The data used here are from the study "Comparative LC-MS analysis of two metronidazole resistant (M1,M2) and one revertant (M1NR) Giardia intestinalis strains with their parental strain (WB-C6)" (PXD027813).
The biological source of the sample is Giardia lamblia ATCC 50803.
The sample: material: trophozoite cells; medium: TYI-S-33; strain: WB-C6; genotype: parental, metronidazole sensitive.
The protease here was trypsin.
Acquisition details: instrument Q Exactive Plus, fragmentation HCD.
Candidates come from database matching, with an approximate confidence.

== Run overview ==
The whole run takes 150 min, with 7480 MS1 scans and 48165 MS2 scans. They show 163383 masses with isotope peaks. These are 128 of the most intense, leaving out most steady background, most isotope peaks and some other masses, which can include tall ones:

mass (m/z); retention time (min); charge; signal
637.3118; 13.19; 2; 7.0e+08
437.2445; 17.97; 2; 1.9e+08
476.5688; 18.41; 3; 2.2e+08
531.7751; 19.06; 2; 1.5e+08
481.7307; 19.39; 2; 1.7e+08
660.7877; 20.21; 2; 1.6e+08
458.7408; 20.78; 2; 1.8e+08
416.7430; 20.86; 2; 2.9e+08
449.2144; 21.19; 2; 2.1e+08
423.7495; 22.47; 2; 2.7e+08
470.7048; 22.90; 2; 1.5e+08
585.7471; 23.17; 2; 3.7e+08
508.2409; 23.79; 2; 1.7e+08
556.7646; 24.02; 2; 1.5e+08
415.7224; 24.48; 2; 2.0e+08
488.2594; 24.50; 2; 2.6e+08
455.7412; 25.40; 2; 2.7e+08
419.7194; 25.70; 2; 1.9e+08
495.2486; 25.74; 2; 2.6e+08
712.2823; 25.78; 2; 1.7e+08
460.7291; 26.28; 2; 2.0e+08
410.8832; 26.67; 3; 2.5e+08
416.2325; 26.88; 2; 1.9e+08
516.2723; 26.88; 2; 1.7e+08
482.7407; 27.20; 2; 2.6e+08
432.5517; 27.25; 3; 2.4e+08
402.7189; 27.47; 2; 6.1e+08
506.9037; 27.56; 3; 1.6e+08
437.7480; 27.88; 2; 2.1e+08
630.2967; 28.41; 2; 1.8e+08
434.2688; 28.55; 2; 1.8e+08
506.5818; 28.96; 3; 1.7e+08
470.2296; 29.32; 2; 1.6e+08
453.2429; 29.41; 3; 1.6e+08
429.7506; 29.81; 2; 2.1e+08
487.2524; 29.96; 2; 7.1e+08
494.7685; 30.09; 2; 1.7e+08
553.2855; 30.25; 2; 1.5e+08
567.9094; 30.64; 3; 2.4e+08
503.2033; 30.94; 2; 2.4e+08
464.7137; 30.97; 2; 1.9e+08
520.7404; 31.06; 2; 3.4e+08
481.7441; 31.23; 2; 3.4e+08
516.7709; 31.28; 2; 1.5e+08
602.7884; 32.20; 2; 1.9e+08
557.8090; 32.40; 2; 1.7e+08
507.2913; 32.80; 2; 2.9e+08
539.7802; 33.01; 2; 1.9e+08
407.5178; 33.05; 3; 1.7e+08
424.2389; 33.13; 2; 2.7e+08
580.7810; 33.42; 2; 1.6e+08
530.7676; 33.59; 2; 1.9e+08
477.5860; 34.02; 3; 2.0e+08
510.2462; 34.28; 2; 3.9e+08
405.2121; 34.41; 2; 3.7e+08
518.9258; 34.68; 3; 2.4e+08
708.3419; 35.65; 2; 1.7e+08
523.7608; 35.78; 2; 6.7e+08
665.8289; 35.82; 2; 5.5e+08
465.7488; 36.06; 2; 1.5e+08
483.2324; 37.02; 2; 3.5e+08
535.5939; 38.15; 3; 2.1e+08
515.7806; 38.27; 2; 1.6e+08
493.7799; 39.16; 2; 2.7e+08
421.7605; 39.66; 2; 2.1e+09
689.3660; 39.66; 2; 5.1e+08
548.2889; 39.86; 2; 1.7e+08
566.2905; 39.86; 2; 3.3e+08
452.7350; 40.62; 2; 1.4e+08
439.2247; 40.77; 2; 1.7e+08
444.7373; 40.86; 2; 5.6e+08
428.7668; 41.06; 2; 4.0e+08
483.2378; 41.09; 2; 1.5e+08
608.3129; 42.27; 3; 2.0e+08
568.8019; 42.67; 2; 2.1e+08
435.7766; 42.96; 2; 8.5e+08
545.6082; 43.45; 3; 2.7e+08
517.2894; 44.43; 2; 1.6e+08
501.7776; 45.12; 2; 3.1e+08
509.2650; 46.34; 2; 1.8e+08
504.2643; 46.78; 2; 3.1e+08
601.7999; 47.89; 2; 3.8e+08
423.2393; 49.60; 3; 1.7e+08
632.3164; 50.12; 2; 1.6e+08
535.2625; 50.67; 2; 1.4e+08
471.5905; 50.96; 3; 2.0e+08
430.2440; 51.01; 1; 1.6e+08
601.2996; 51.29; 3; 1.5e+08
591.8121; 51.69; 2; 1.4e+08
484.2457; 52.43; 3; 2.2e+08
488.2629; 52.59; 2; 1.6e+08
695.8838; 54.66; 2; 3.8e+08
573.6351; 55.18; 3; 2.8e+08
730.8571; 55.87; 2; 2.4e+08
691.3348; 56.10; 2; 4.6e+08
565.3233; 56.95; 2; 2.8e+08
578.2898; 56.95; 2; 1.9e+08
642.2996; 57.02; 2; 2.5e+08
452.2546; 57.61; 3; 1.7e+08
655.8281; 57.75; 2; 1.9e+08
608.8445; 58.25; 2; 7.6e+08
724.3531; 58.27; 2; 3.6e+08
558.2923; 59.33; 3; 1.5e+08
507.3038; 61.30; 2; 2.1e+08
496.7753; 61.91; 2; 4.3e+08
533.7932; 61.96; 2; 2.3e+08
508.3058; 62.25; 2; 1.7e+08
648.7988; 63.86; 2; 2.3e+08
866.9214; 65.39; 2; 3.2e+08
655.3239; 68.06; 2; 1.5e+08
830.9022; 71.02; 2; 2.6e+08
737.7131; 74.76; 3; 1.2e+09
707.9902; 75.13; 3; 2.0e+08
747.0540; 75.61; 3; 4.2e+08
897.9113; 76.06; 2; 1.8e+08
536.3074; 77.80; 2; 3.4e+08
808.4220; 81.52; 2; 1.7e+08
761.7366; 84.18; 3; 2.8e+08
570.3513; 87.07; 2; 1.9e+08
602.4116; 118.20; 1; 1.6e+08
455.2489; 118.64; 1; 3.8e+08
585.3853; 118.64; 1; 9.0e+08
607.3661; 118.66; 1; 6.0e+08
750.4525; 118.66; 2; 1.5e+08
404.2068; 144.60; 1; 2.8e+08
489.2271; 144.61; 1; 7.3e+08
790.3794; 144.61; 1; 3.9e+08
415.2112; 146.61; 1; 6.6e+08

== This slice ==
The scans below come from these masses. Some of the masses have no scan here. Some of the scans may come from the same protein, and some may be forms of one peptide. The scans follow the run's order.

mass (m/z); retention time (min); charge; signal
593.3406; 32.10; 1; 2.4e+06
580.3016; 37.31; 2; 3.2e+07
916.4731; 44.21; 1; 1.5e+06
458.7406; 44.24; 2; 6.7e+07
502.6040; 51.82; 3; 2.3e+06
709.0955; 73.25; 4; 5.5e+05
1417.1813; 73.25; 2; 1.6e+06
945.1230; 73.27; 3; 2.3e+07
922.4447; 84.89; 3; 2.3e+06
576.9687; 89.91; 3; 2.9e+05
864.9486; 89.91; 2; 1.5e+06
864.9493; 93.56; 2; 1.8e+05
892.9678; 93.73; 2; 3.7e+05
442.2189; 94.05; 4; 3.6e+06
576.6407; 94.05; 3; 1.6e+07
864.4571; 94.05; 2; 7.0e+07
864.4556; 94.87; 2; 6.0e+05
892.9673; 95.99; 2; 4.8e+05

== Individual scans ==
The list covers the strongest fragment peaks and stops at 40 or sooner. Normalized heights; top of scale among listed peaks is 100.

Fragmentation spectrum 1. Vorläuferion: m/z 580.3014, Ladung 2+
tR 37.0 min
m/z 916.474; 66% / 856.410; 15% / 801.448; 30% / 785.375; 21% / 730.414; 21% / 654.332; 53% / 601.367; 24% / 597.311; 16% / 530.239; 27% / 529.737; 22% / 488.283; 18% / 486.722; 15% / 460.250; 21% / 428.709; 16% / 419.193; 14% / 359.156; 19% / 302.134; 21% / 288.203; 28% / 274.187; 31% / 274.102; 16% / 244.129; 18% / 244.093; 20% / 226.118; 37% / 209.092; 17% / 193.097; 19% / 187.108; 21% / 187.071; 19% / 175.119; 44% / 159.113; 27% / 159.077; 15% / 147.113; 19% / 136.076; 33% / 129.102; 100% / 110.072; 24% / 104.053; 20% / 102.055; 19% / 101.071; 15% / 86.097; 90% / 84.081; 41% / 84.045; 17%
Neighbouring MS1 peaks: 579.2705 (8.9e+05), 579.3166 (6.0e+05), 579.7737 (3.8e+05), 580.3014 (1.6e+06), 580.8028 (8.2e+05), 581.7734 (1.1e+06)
Assigned peaks: 175.119 y1 +R | 288.203 y2 +L | 488.283 y4 +AE | 601.367 y5 +I | 730.414 y6 +E | 801.448 y7 +A | 916.474 y8 +D | 244.129 b2 +DK | 359.156 b3 +D | 226.118 b2-H2O | 84.045 imm E-H2O | 84.081 imm K-NH3 | 86.097 imm L/I | 102.055 imm E
Possible sequences:
  DKDAEIAELR | confident
From: Axoneme-associated protein GASP-180 (GL50803_0061565, A0A644EY22)

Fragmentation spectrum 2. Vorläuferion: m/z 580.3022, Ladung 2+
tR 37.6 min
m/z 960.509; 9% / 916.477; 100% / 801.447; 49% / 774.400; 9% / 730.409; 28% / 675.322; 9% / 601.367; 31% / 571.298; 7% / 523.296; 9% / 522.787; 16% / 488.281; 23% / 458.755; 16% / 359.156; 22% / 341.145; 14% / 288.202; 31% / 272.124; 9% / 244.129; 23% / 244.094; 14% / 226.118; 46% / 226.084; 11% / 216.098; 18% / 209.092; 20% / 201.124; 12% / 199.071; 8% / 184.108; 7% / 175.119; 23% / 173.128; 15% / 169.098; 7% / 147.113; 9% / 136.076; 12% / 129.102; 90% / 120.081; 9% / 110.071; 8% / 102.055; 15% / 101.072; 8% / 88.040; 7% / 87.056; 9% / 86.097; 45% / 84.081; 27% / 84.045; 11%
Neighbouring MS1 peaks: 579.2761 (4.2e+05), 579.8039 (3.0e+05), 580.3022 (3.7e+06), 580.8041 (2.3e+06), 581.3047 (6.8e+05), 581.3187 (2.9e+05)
Same precursor as scan 1. Recurring here: that scan's b3, y1, y2, y4, y5, y6, y7 and y8.
Assigned peaks: 175.119 y1 +R | 288.202 y2 +L | 488.281 y4 +AE | 601.367 y5 +I | 730.409 y6 +E | 801.447 y7 +A | 916.477 y8 +D | 522.787 y9++ +K | 244.129 b2 +DK | 359.156 b3 +D | 226.118 b2-H2O | 341.145 b3-H2O | 88.040 a1 | 571.298 precursor-H2O++ | 84.045 imm E-H2O | 84.081 imm K-NH3 | 86.097 imm L/I | 102.055 imm E
Possible sequences:
  DKDAEIAELR | confident
From: Axoneme-associated protein GASP-180 (GL50803_0061565, A0A644EY22)

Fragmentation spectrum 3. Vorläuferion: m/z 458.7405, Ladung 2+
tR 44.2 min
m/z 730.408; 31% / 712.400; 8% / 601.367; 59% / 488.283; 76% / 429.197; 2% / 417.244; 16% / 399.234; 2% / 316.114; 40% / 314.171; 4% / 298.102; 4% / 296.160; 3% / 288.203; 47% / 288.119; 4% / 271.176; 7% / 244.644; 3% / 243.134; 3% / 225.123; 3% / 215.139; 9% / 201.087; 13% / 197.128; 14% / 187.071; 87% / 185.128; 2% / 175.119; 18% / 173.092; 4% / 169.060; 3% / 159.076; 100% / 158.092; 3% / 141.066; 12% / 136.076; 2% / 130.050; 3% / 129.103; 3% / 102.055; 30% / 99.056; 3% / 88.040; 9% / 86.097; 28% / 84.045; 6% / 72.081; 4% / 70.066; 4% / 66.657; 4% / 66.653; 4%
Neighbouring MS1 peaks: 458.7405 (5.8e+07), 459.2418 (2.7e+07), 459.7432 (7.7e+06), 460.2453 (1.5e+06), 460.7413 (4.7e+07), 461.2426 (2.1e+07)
Relative to scan 1, the neutral mass is about 243.12 Da lighter. Recurring here: scan 1's y1, y2, y4, y5 and y6.
Assigned peaks: 175.119 y1 +R | 288.203 y2 +L | 417.244 y3 +E | 488.283 y4 +A | 244.644 y4++ | 601.367 y5 +I | 730.408 y6 +E | 187.071 b2 +DA | 316.114 b3 +E | 429.197 b4 +I | 158.092 y1-NH3 | 271.176 y2-NH3 | 399.234 y3-H2O | 712.400 y6-H2O | 169.060 b2-H2O | 298.102 b3-H2O | 88.040 a1 | 159.076 a2 | 288.119 a3 | 173.092 int AE-CO | 185.128 int IA | 201.087 int AE | 215.139 int EI-CO | 225.123 int EI-H2O | 243.134 int EI | 296.160 int AEI-H2O | 314.171 int AEI | 84.045 imm E-H2O | 86.097 imm L/I | 102.055 imm E
Possible sequences:
  DAEIAELR | confident
From: Axoneme-associated protein GASP-180 (GL50803_0061565, A0A644EY22)

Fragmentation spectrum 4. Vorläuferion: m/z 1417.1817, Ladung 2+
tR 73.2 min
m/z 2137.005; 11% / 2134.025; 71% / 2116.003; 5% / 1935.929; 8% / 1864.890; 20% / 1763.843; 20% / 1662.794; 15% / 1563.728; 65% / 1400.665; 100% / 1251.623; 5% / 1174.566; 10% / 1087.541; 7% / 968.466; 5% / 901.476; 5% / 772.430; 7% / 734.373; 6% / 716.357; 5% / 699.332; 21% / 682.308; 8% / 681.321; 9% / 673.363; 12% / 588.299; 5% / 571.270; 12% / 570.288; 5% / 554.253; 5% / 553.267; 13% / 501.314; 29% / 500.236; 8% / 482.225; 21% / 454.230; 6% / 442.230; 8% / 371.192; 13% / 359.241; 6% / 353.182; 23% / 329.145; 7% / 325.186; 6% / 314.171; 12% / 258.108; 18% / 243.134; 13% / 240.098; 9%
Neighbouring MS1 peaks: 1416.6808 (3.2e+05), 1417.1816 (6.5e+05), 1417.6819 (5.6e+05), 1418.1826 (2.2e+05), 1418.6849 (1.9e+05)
Assigned peaks: 359.241 y3 +ALR | 501.314 y5 +AA | 673.363 y7 +GD | 772.430 y8 +V | 901.476 y9 +E | 1087.541 y11 +GE | 1174.566 y12 +S | 1400.665 y14 +PE | 1563.728 y15 +Y | 1662.794 y16 +V | 1763.843 y17 +T | 1864.890 y18 +T | 1935.929 y19 +A | 2134.025 y21 +PT | 258.108 b2 +EQ | 371.192 b3 +L | 500.236 b4 +E | 571.270 b5 +A | 699.332 b6 +Q | 968.466 b9 +PTA | 2116.003 y21-H2O | 240.098 b2-H2O | 353.182 b3-H2O | 482.225 b4-H2O | 681.321 b6-H2O | 682.308 b6-NH3 | 1251.623 b12-H2O | 243.134 int LE | 314.171 int LEA | 329.145 int EAQ | 442.230 int QLEA
Possible sequences:
  EQLEAQPTATTVYPESGEEVGDAAALR as its M+1 isotope | confident
From: Axoneme-associated protein GASP-180 (GL50803_0061565, A0A644EY22)

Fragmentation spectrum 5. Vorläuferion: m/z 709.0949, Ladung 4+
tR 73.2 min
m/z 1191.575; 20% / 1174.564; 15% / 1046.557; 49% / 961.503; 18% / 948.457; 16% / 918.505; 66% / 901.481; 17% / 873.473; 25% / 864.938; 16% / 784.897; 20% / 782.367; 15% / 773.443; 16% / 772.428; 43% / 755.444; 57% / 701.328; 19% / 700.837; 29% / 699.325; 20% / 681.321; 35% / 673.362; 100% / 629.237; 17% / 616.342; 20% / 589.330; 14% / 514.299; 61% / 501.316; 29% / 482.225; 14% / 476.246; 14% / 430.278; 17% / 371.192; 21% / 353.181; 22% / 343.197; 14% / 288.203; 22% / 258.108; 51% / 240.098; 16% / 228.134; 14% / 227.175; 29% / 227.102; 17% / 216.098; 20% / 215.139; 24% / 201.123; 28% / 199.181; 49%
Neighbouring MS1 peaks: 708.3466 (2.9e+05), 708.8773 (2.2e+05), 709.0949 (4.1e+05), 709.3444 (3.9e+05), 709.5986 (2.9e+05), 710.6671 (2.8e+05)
Assigned peaks: 288.203 y2 +LR | 430.278 y4 +AA | 501.316 y5 +A | 616.342 y6 +D | 673.362 y7 +G | 772.428 y8 +V | 901.481 y9 +E | 1174.564 y12 +SGE | 700.837 y14++ +PE | 782.367 y15++ +Y | 258.108 b2 +EQ | 371.192 b3 +L | 699.325 b6 +EAQ | 240.098 b2-H2O | 353.181 b3-H2O | 482.225 b4-H2O | 681.321 b6-H2O | 343.197 a3 | 201.123 int TV | 227.102 int PE | 629.237 int PESGEE
Possible sequences:
  EQLEAQPTATTVYPESGEEVGDAAALR as its M+1 isotope | confident
From: Axoneme-associated protein GASP-180 (GL50803_0061565, A0A644EY22)

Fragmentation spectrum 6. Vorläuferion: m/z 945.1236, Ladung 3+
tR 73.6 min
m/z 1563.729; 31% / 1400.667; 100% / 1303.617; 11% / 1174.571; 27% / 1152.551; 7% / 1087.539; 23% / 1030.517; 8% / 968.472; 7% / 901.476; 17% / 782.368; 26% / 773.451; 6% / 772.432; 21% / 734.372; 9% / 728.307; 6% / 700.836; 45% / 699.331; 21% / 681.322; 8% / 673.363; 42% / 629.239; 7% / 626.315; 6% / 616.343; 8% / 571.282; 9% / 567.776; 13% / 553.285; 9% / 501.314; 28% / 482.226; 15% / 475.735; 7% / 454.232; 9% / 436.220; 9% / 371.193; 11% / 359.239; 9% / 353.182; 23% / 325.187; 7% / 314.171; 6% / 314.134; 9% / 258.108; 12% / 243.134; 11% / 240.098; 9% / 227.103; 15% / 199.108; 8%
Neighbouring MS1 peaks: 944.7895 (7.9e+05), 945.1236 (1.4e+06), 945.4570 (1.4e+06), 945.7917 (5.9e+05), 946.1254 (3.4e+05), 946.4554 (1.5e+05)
Assigned peaks: 359.239 y3 +ALR | 501.314 y5 +AA | 616.343 y6 +D | 673.363 y7 +G | 772.432 y8 +V | 901.476 y9 +E | 1030.517 y10 +E | 1087.539 y11 +G | 1174.571 y12 +S | 1303.617 y13 +E | 1400.667 y14 +P | 700.836 y14++ | 1563.729 y15 +Y | 782.368 y15++ | 258.108 b2 +EQ | 371.193 b3 +L | 699.331 b6 +EAQ | 968.472 b9 +PTA | 240.098 b2-H2O | 353.182 b3-H2O | 482.226 b4-H2O | 681.322 b6-H2O | 1152.551 b11-H2O | 199.108 int PT | 227.103 int PE | 243.134 int LE | 314.134 int PES | 314.171 int LEA | 629.239 int PESGEE
Possible sequences:
  EQLEAQPTATTVYPESGEEVGDAAALR as its M+1 isotope | confident
From: Axoneme-associated protein GASP-180 (GL50803_0061565, A0A644EY22)

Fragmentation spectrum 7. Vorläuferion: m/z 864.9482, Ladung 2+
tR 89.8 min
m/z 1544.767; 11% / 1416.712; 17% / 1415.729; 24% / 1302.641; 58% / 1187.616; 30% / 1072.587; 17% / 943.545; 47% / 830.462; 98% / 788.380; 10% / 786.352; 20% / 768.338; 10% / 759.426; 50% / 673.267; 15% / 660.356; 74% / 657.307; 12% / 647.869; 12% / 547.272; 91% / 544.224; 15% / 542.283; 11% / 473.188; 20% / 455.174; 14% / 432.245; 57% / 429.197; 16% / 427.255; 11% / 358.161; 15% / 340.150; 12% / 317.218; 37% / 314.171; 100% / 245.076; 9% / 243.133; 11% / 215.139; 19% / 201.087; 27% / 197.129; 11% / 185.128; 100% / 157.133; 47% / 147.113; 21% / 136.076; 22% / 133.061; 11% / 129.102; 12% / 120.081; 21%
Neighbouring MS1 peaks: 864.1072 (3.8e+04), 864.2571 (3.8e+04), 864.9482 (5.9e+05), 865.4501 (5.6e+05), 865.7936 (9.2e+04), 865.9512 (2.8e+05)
Assigned peaks: 147.113 y1 +K | 317.218 y3 +GL | 432.245 y4 +D | 547.272 y5 +N[Deamidated] | 660.356 y6 +L | 759.426 y7 +V | 830.462 y8 +A | 943.545 y9 +I | 1072.587 y10 +E | 1187.616 y11 +D | 1302.641 y12 +D | 1415.729 y13 +L | 1544.767 y14 +E | 185.128 b2 +IA | 314.171 b3 +E | 427.255 b4 +L | 542.283 b5 +D | 657.307 b6 +D | 786.352 b7 +E | 129.102 y1-H2O | 768.338 b7-H2O | 157.133 a2 | 201.087 int AE | 215.139 int EL-CO | 243.133 int EL | 245.076 int DE | 340.150 int ELD-H2O | 358.161 int ELD | 429.197 int AELD | 473.188 int ELDD
Possible sequences:
  IAELDDEIAVLN[Deamidated]DGLK | confident
From: Axoneme-associated protein GASP-180 (GL50803_0061565, A0A644EY22)

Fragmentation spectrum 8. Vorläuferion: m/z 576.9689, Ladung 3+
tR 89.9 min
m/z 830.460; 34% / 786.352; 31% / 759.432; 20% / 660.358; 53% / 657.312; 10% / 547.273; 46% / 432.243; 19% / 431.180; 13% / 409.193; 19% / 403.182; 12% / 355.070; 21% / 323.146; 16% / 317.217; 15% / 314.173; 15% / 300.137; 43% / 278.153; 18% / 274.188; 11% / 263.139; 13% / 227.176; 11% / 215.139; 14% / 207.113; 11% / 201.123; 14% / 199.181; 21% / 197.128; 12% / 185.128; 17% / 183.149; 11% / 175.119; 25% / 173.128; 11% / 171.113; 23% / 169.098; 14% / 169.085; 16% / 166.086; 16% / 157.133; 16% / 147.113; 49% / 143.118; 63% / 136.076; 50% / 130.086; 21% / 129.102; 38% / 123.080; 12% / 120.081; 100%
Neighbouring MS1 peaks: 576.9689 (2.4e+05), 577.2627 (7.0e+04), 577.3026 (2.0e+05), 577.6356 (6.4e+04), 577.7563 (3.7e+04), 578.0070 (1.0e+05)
Same neutral mass as scan 7, at another charge and at about the same time. Shared peaks include scan 7's b7, y1, y3, y4, y5, y6, y7 and y8.
Assigned peaks: 147.113 y1 +K | 317.217 y3 +GL | 432.243 y4 +D | 547.273 y5 +N[Deamidated] | 660.358 y6 +L | 759.432 y7 +V | 830.460 y8 +A | 185.128 b2 +IA | 314.173 b3 +E | 657.312 b6 +LDD | 786.352 b7 +E | 129.102 y1-H2O | 130.086 y1-NH3 | 157.133 a2
Possible sequences:
  IAELDDEIAVLN[Deamidated]DGLK | confident
From: Axoneme-associated protein GASP-180 (GL50803_0061565, A0A644EY22)

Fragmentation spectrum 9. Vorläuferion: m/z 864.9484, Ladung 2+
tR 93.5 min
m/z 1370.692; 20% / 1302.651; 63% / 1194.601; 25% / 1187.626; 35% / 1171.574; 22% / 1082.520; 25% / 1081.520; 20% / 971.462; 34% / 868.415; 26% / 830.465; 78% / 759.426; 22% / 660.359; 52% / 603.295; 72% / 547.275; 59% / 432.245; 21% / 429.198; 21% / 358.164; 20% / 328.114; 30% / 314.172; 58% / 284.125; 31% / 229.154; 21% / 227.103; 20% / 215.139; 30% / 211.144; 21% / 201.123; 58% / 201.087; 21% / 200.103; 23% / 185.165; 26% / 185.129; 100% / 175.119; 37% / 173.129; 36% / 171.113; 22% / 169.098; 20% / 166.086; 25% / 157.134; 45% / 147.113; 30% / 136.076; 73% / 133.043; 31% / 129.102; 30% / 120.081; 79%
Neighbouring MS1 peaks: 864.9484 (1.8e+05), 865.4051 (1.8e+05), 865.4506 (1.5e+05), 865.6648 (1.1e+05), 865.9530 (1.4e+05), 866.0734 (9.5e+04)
The same precursor as scan 7, but 4 min later. Recurring here: scan 7's y1, y4, y5, y6, y7, y8, y11 and y12.
Assigned peaks: 147.113 y1 +K | 432.245 y4 +DGL | 547.275 y5 +N[Deamidated] | 660.359 y6 +L | 759.426 y7 +V | 830.465 y8 +A | 1187.626 y11 +DEI | 1302.651 y12 +D | 185.129 b2 +IA | 314.172 b3 +E | 129.102 y1-H2O | 157.134 a2 | 358.164 int ELD | 429.198 int AELD
Possible sequences:
  IAELDDEIAVLN[Deamidated]DGLK | confident
From: Axoneme-associated protein GASP-180 (GL50803_0061565, A0A644EY22)

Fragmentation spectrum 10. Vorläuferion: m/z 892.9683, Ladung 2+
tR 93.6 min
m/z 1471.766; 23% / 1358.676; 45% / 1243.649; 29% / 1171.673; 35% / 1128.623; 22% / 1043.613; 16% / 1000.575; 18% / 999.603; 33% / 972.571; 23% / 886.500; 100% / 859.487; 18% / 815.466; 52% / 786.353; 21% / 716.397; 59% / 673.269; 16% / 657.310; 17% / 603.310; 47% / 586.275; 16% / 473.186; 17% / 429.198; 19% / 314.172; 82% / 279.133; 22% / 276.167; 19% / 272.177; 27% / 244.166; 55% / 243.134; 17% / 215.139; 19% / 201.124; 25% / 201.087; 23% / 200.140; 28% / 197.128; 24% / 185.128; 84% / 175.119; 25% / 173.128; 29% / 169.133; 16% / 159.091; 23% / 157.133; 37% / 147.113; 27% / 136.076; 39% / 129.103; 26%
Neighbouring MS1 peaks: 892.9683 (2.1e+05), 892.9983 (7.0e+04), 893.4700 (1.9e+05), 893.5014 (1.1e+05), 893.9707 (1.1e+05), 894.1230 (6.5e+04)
Against scan 8, this peptide measures about 56.04 Da heavier. Shared peaks include that scan's b2, b3, b6, b7 and y1. Shifted by that mass: scan 8's y5 to 603.310, y6 to 716.397, y7 to 815.466, y8 to 886.500.
Assigned peaks: 147.113 y1 +K | 603.310 y5 | 716.397 y6 +L | 815.466 y7 +V | 886.500 y8 +A | 1128.623 y10 +EI | 1243.649 y11 +D | 1358.676 y12 +D | 1471.766 y13 +L | 185.128 b2 +IA | 314.172 b3 +E | 657.310 b6 +LDD | 786.353 b7 +E | 129.103 y1-H2O | 157.133 a2 | 201.087 int AE | 215.139 int EL-CO | 243.134 int EL | 429.198 int AELD | 473.186 int ELDD
Possible sequences:
  IAELDDEIAVLND[Carbamidomethyl]GLK | likely
From: Axoneme-associated protein GASP-180 (GL50803_0061565, A0A644EY22), if the peptide is right

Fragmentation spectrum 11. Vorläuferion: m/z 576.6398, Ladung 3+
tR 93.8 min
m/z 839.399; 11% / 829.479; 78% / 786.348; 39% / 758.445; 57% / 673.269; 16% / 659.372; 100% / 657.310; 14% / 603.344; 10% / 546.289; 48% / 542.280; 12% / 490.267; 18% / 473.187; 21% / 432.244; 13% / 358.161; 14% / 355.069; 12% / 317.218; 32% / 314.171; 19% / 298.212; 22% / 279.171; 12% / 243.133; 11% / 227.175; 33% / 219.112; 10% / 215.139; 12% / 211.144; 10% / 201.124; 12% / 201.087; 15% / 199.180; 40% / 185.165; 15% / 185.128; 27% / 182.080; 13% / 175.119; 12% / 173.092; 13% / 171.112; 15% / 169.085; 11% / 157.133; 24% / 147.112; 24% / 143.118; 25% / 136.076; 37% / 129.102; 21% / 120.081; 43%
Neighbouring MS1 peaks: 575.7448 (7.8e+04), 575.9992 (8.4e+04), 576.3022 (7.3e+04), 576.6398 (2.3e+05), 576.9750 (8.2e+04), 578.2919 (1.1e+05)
Relative to scan 7, this peptide measures about 0.98 Da lighter. Recurring here: that scan's b2, b3, b5, b6, b7, y1, y3 and y4. Moved by the same mass: scan 7's y5 to 546.289, y6 to 659.372, y7 to 758.445, y8 to 829.479.
Assigned peaks: 147.112 y1 +K | 317.218 y3 +GL | 432.244 y4 +D | 546.289 y5 +N | 659.372 y6 +L | 758.445 y7 +V | 829.479 y8 +A | 185.128 b2 +IA | 314.171 b3 +E | 542.280 b5 +LD | 657.310 b6 +D | 786.348 b7 +E | 129.102 y1-H2O | 157.133 a2 | 143.118 int AV-CO | 171.112 int AV | 173.092 int AE-CO | 201.087 int AE | 215.139 int EL-CO | 243.133 int EL | 358.161 int ELD | 473.187 int ELDD
Possible sequences:
  IAELDDEIAVLNDGLK | confident
From: Axoneme-associated protein GASP-180 (GL50803_0061565, A0A644EY22)

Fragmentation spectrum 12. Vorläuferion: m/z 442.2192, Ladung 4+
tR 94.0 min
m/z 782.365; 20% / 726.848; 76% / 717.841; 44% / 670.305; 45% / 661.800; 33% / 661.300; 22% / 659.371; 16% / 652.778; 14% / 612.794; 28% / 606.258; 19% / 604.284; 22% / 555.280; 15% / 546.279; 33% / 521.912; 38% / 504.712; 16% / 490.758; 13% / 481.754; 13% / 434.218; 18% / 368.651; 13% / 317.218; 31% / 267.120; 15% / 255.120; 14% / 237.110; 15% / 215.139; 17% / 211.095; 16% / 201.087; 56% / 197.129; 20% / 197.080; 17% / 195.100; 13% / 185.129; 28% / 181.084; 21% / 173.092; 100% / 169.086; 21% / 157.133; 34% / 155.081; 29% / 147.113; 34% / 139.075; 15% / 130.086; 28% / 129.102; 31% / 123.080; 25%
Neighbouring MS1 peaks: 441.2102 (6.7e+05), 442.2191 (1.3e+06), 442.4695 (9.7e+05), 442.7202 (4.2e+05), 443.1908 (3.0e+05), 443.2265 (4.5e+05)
Assigned peaks: -
Possible sequences: not identified

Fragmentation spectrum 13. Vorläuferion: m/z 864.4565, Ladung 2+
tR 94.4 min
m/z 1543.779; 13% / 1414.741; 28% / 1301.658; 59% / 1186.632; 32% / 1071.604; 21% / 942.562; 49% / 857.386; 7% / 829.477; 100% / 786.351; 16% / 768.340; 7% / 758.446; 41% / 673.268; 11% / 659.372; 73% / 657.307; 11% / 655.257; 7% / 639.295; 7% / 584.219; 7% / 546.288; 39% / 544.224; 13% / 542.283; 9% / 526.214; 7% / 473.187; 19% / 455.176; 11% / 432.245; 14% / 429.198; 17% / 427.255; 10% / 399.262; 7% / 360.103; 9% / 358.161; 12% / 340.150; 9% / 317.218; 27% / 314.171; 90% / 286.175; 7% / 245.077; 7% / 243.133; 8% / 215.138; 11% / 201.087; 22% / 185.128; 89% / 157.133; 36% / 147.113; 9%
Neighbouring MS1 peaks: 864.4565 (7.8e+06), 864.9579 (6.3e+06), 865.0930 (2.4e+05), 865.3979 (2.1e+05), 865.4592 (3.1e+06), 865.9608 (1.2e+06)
Same neutral mass as scan 11, in a different charge state. The peaks in common include scan 11's b7, y1, y3, y4, y5, y6, y7 and y8.
Assigned peaks: 147.113 y1 +K | 317.218 y3 +GL | 432.245 y4 +D | 546.288 y5 +N | 659.372 y6 +L | 758.446 y7 +V | 829.477 y8 +A | 942.562 y9 +I | 1071.604 y10 +E | 1186.632 y11 +D | 1301.658 y12 +D | 1414.741 y13 +L | 1543.779 y14 +E | 185.128 b2 +IA | 314.171 b3 +E | 427.255 b4 +L | 542.283 b5 +D | 657.307 b6 +D | 786.351 b7 +E | 639.295 b6-H2O | 768.340 b7-H2O | 157.133 a2 | 286.175 a3 | 399.262 a4 | 201.087 int AE | 215.138 int EL-CO | 243.133 int EL | 245.077 int DE | 340.150 int ELD-H2O | 358.161 int ELD | 360.103 int DDE | 429.198 int AELD | 473.187 int ELDD
Possible sequences:
  IAELDDEIAVLNDGLK | confident
From: Axoneme-associated protein GASP-180 (GL50803_0061565, A0A644EY22)

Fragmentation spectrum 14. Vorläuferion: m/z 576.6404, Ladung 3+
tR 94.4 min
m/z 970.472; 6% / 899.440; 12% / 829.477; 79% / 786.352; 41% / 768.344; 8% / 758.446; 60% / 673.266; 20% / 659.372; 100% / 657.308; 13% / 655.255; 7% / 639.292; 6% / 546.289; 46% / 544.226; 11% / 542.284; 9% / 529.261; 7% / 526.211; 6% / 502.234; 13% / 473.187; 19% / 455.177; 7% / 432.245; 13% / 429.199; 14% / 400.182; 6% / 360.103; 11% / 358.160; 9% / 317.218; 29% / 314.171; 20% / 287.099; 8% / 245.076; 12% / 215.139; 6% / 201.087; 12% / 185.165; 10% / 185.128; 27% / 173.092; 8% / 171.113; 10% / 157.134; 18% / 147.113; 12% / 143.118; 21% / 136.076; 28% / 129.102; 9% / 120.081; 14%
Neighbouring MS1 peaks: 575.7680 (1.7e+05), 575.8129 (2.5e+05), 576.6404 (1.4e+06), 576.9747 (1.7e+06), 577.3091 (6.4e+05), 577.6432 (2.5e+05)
Same neutral mass as scan 13, in a different charge state and at about the same time. Recurring here: scan 13's b7, y1, y3, y4, y5, y6, y7 and y8.
Assigned peaks: 147.113 y1 +K | 317.218 y3 +GL | 432.245 y4 +D | 546.289 y5 +N | 659.372 y6 +L | 758.446 y7 +V | 829.477 y8 +A | 185.128 b2 +IA | 314.171 b3 +E | 542.284 b5 +LD | 657.308 b6 +D | 786.352 b7 +E | 899.440 b8 +I | 970.472 b9 +A | 129.102 y1-H2O | 529.261 y5-NH3 | 639.292 b6-H2O | 768.344 b7-H2O | 157.134 a2 | 143.118 int AV-CO | 171.113 int AV | 173.092 int AE-CO | 201.087 int AE | 245.076 int DE | 287.099 int NDG | 358.160 int ELD | 360.103 int DDE | 400.182 int LNDG | 429.199 int AELD | 473.187 int ELDD
Possible sequences:
  IAELDDEIAVLNDGLK | confident
From: Axoneme-associated protein GASP-180 (GL50803_0061565, A0A644EY22)

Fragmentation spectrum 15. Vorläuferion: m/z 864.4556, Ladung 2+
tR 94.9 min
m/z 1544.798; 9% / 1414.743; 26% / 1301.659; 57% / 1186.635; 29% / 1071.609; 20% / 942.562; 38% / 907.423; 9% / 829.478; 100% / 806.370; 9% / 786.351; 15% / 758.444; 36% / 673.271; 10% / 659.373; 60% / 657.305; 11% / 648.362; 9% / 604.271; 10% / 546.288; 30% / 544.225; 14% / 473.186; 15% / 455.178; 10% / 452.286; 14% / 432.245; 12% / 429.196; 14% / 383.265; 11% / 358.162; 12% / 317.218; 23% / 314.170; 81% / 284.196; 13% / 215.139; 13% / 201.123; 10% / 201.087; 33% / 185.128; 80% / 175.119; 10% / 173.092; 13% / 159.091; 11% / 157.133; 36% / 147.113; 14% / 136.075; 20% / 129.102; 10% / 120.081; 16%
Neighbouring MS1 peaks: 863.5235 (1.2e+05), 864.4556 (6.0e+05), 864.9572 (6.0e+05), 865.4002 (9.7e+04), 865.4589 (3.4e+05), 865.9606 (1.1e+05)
Same neutral mass as scan 11, in a different charge state. The peaks in common include that scan's b7, y1, y3, y4, y5, y6, y7 and y8.
Assigned peaks: 147.113 y1 +K | 317.218 y3 +GL | 432.245 y4 +D | 546.288 y5 +N | 659.373 y6 +L | 758.444 y7 +V | 829.478 y8 +A | 942.562 y9 +I | 1071.609 y10 +E | 1186.635 y11 +D | 1301.659 y12 +D | 1414.743 y13 +L | 185.128 b2 +IA | 314.170 b3 +E | 657.305 b6 +LDD | 786.351 b7 +E | 129.102 y1-H2O | 157.133 a2 | 173.092 int AE-CO | 201.087 int AE | 284.196 int IAV | 358.162 int ELD | 429.196 int AELD | 473.186 int ELDD
Possible sequences:
  IAELDDEIAVLNDGLK | confident
From: Axoneme-associated protein GASP-180 (GL50803_0061565, A0A644EY22)

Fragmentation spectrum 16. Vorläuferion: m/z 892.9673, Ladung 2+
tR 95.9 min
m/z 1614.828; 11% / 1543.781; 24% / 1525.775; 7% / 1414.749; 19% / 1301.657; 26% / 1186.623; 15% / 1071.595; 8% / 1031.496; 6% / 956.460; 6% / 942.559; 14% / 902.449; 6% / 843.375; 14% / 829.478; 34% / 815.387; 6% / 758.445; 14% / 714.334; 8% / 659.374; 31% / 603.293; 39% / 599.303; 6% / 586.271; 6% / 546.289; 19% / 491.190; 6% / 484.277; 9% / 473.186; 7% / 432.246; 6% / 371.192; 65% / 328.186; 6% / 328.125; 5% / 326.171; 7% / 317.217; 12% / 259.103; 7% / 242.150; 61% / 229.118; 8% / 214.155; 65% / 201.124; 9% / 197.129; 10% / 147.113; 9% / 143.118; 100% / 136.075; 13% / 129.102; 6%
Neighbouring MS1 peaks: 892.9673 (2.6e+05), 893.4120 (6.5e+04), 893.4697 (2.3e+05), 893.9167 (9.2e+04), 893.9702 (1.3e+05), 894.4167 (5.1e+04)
Against scan 14, the neutral mass is about 57.02 Da heavier. Shared peaks include that scan's y1, y3, y4, y5, y6, y7 and y8. Shifted by that mass: scan 14's b2 to 242.150, b3 to 371.192, b5 to 599.303, b6 to 714.334, b7 to 843.375.
Assigned peaks: 147.113 y1 +K | 317.217 y3 +GL | 432.246 y4 +D | 546.289 y5 +N | 659.374 y6 +L | 758.445 y7 +V | 829.478 y8 +A | 942.559 y9 +I | 1071.595 y10 +E | 1186.623 y11 +D | 1301.657 y12 +D | 1414.749 y13 +L | 1543.781 y14 +E | 1614.828 y15 +A | 242.150 b2 +[Carbamidomethyl]-IA | 371.192 b3 +E | 484.277 b4 +L | 599.303 b5 +D | 714.334 b6 +D | 843.375 b7 +E | 956.460 b8 +I | 129.102 y1-H2O | 1525.775 y14-H2O | 143.118 a1 | 214.155 a2 | 201.124 int LD-CO | 229.118 int LD | 473.186 int ELDD
Possible sequences:
  [Carbamidomethyl]-IAELDDEIAVLNDGLK | probable
From: Axoneme-associated protein GASP-180 (GL50803_0061565, A0A644EY22)

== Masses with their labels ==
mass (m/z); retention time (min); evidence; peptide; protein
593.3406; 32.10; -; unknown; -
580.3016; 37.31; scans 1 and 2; DKDAEIAELR; Axoneme-associated protein GASP-180 (A0A644EY22)
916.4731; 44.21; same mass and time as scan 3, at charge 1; DAEIAELR; Axoneme-associated protein GASP-180 (A0A644EY22)
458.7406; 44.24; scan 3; DAEIAELR; Axoneme-associated protein GASP-180 (A0A644EY22)
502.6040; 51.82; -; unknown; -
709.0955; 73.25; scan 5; EQLEAQPTATTVYPESGEEVGDAAALR as its M+1 isotope; Axoneme-associated protein GASP-180 (A0A644EY22)
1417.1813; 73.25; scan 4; EQLEAQPTATTVYPESGEEVGDAAALR as its M+1 isotope; Axoneme-associated protein GASP-180 (A0A644EY22)
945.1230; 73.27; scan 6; EQLEAQPTATTVYPESGEEVGDAAALR as its M+1 isotope; Axoneme-associated protein GASP-180 (A0A644EY22)
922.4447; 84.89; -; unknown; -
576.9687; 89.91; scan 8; IAELDDEIAVLN[Deamidated]DGLK; Axoneme-associated protein GASP-180 (A0A644EY22)
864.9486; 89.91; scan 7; IAELDDEIAVLN[Deamidated]DGLK; Axoneme-associated protein GASP-180 (A0A644EY22)
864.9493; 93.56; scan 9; IAELDDEIAVLN[Deamidated]DGLK; Axoneme-associated protein GASP-180 (A0A644EY22)
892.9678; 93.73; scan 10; IAELDDEIAVLND[Carbamidomethyl]GLK (uncertain); Axoneme-associated protein GASP-180 (A0A644EY22), if the peptide is right
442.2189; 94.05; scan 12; unknown; -
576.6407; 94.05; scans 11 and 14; IAELDDEIAVLNDGLK; Axoneme-associated protein GASP-180 (A0A644EY22)
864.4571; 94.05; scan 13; IAELDDEIAVLNDGLK; Axoneme-associated protein GASP-180 (A0A644EY22)
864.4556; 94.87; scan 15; IAELDDEIAVLNDGLK; Axoneme-associated protein GASP-180 (A0A644EY22)
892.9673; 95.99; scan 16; [Carbamidomethyl]-IAELDDEIAVLNDGLK; Axoneme-associated protein GASP-180 (A0A644EY22)

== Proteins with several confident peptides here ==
- Scans 1, 2, 3, 4, 5, 6, 7, 8, 9, 11, 13, 14, 15 and 16: 4 peptides of Axoneme-associated protein GASP-180 (GL50803_0061565, A0A644EY22). These scans cover residues 1353-1405 of its 1627 residues. Scan 10 may belong here too.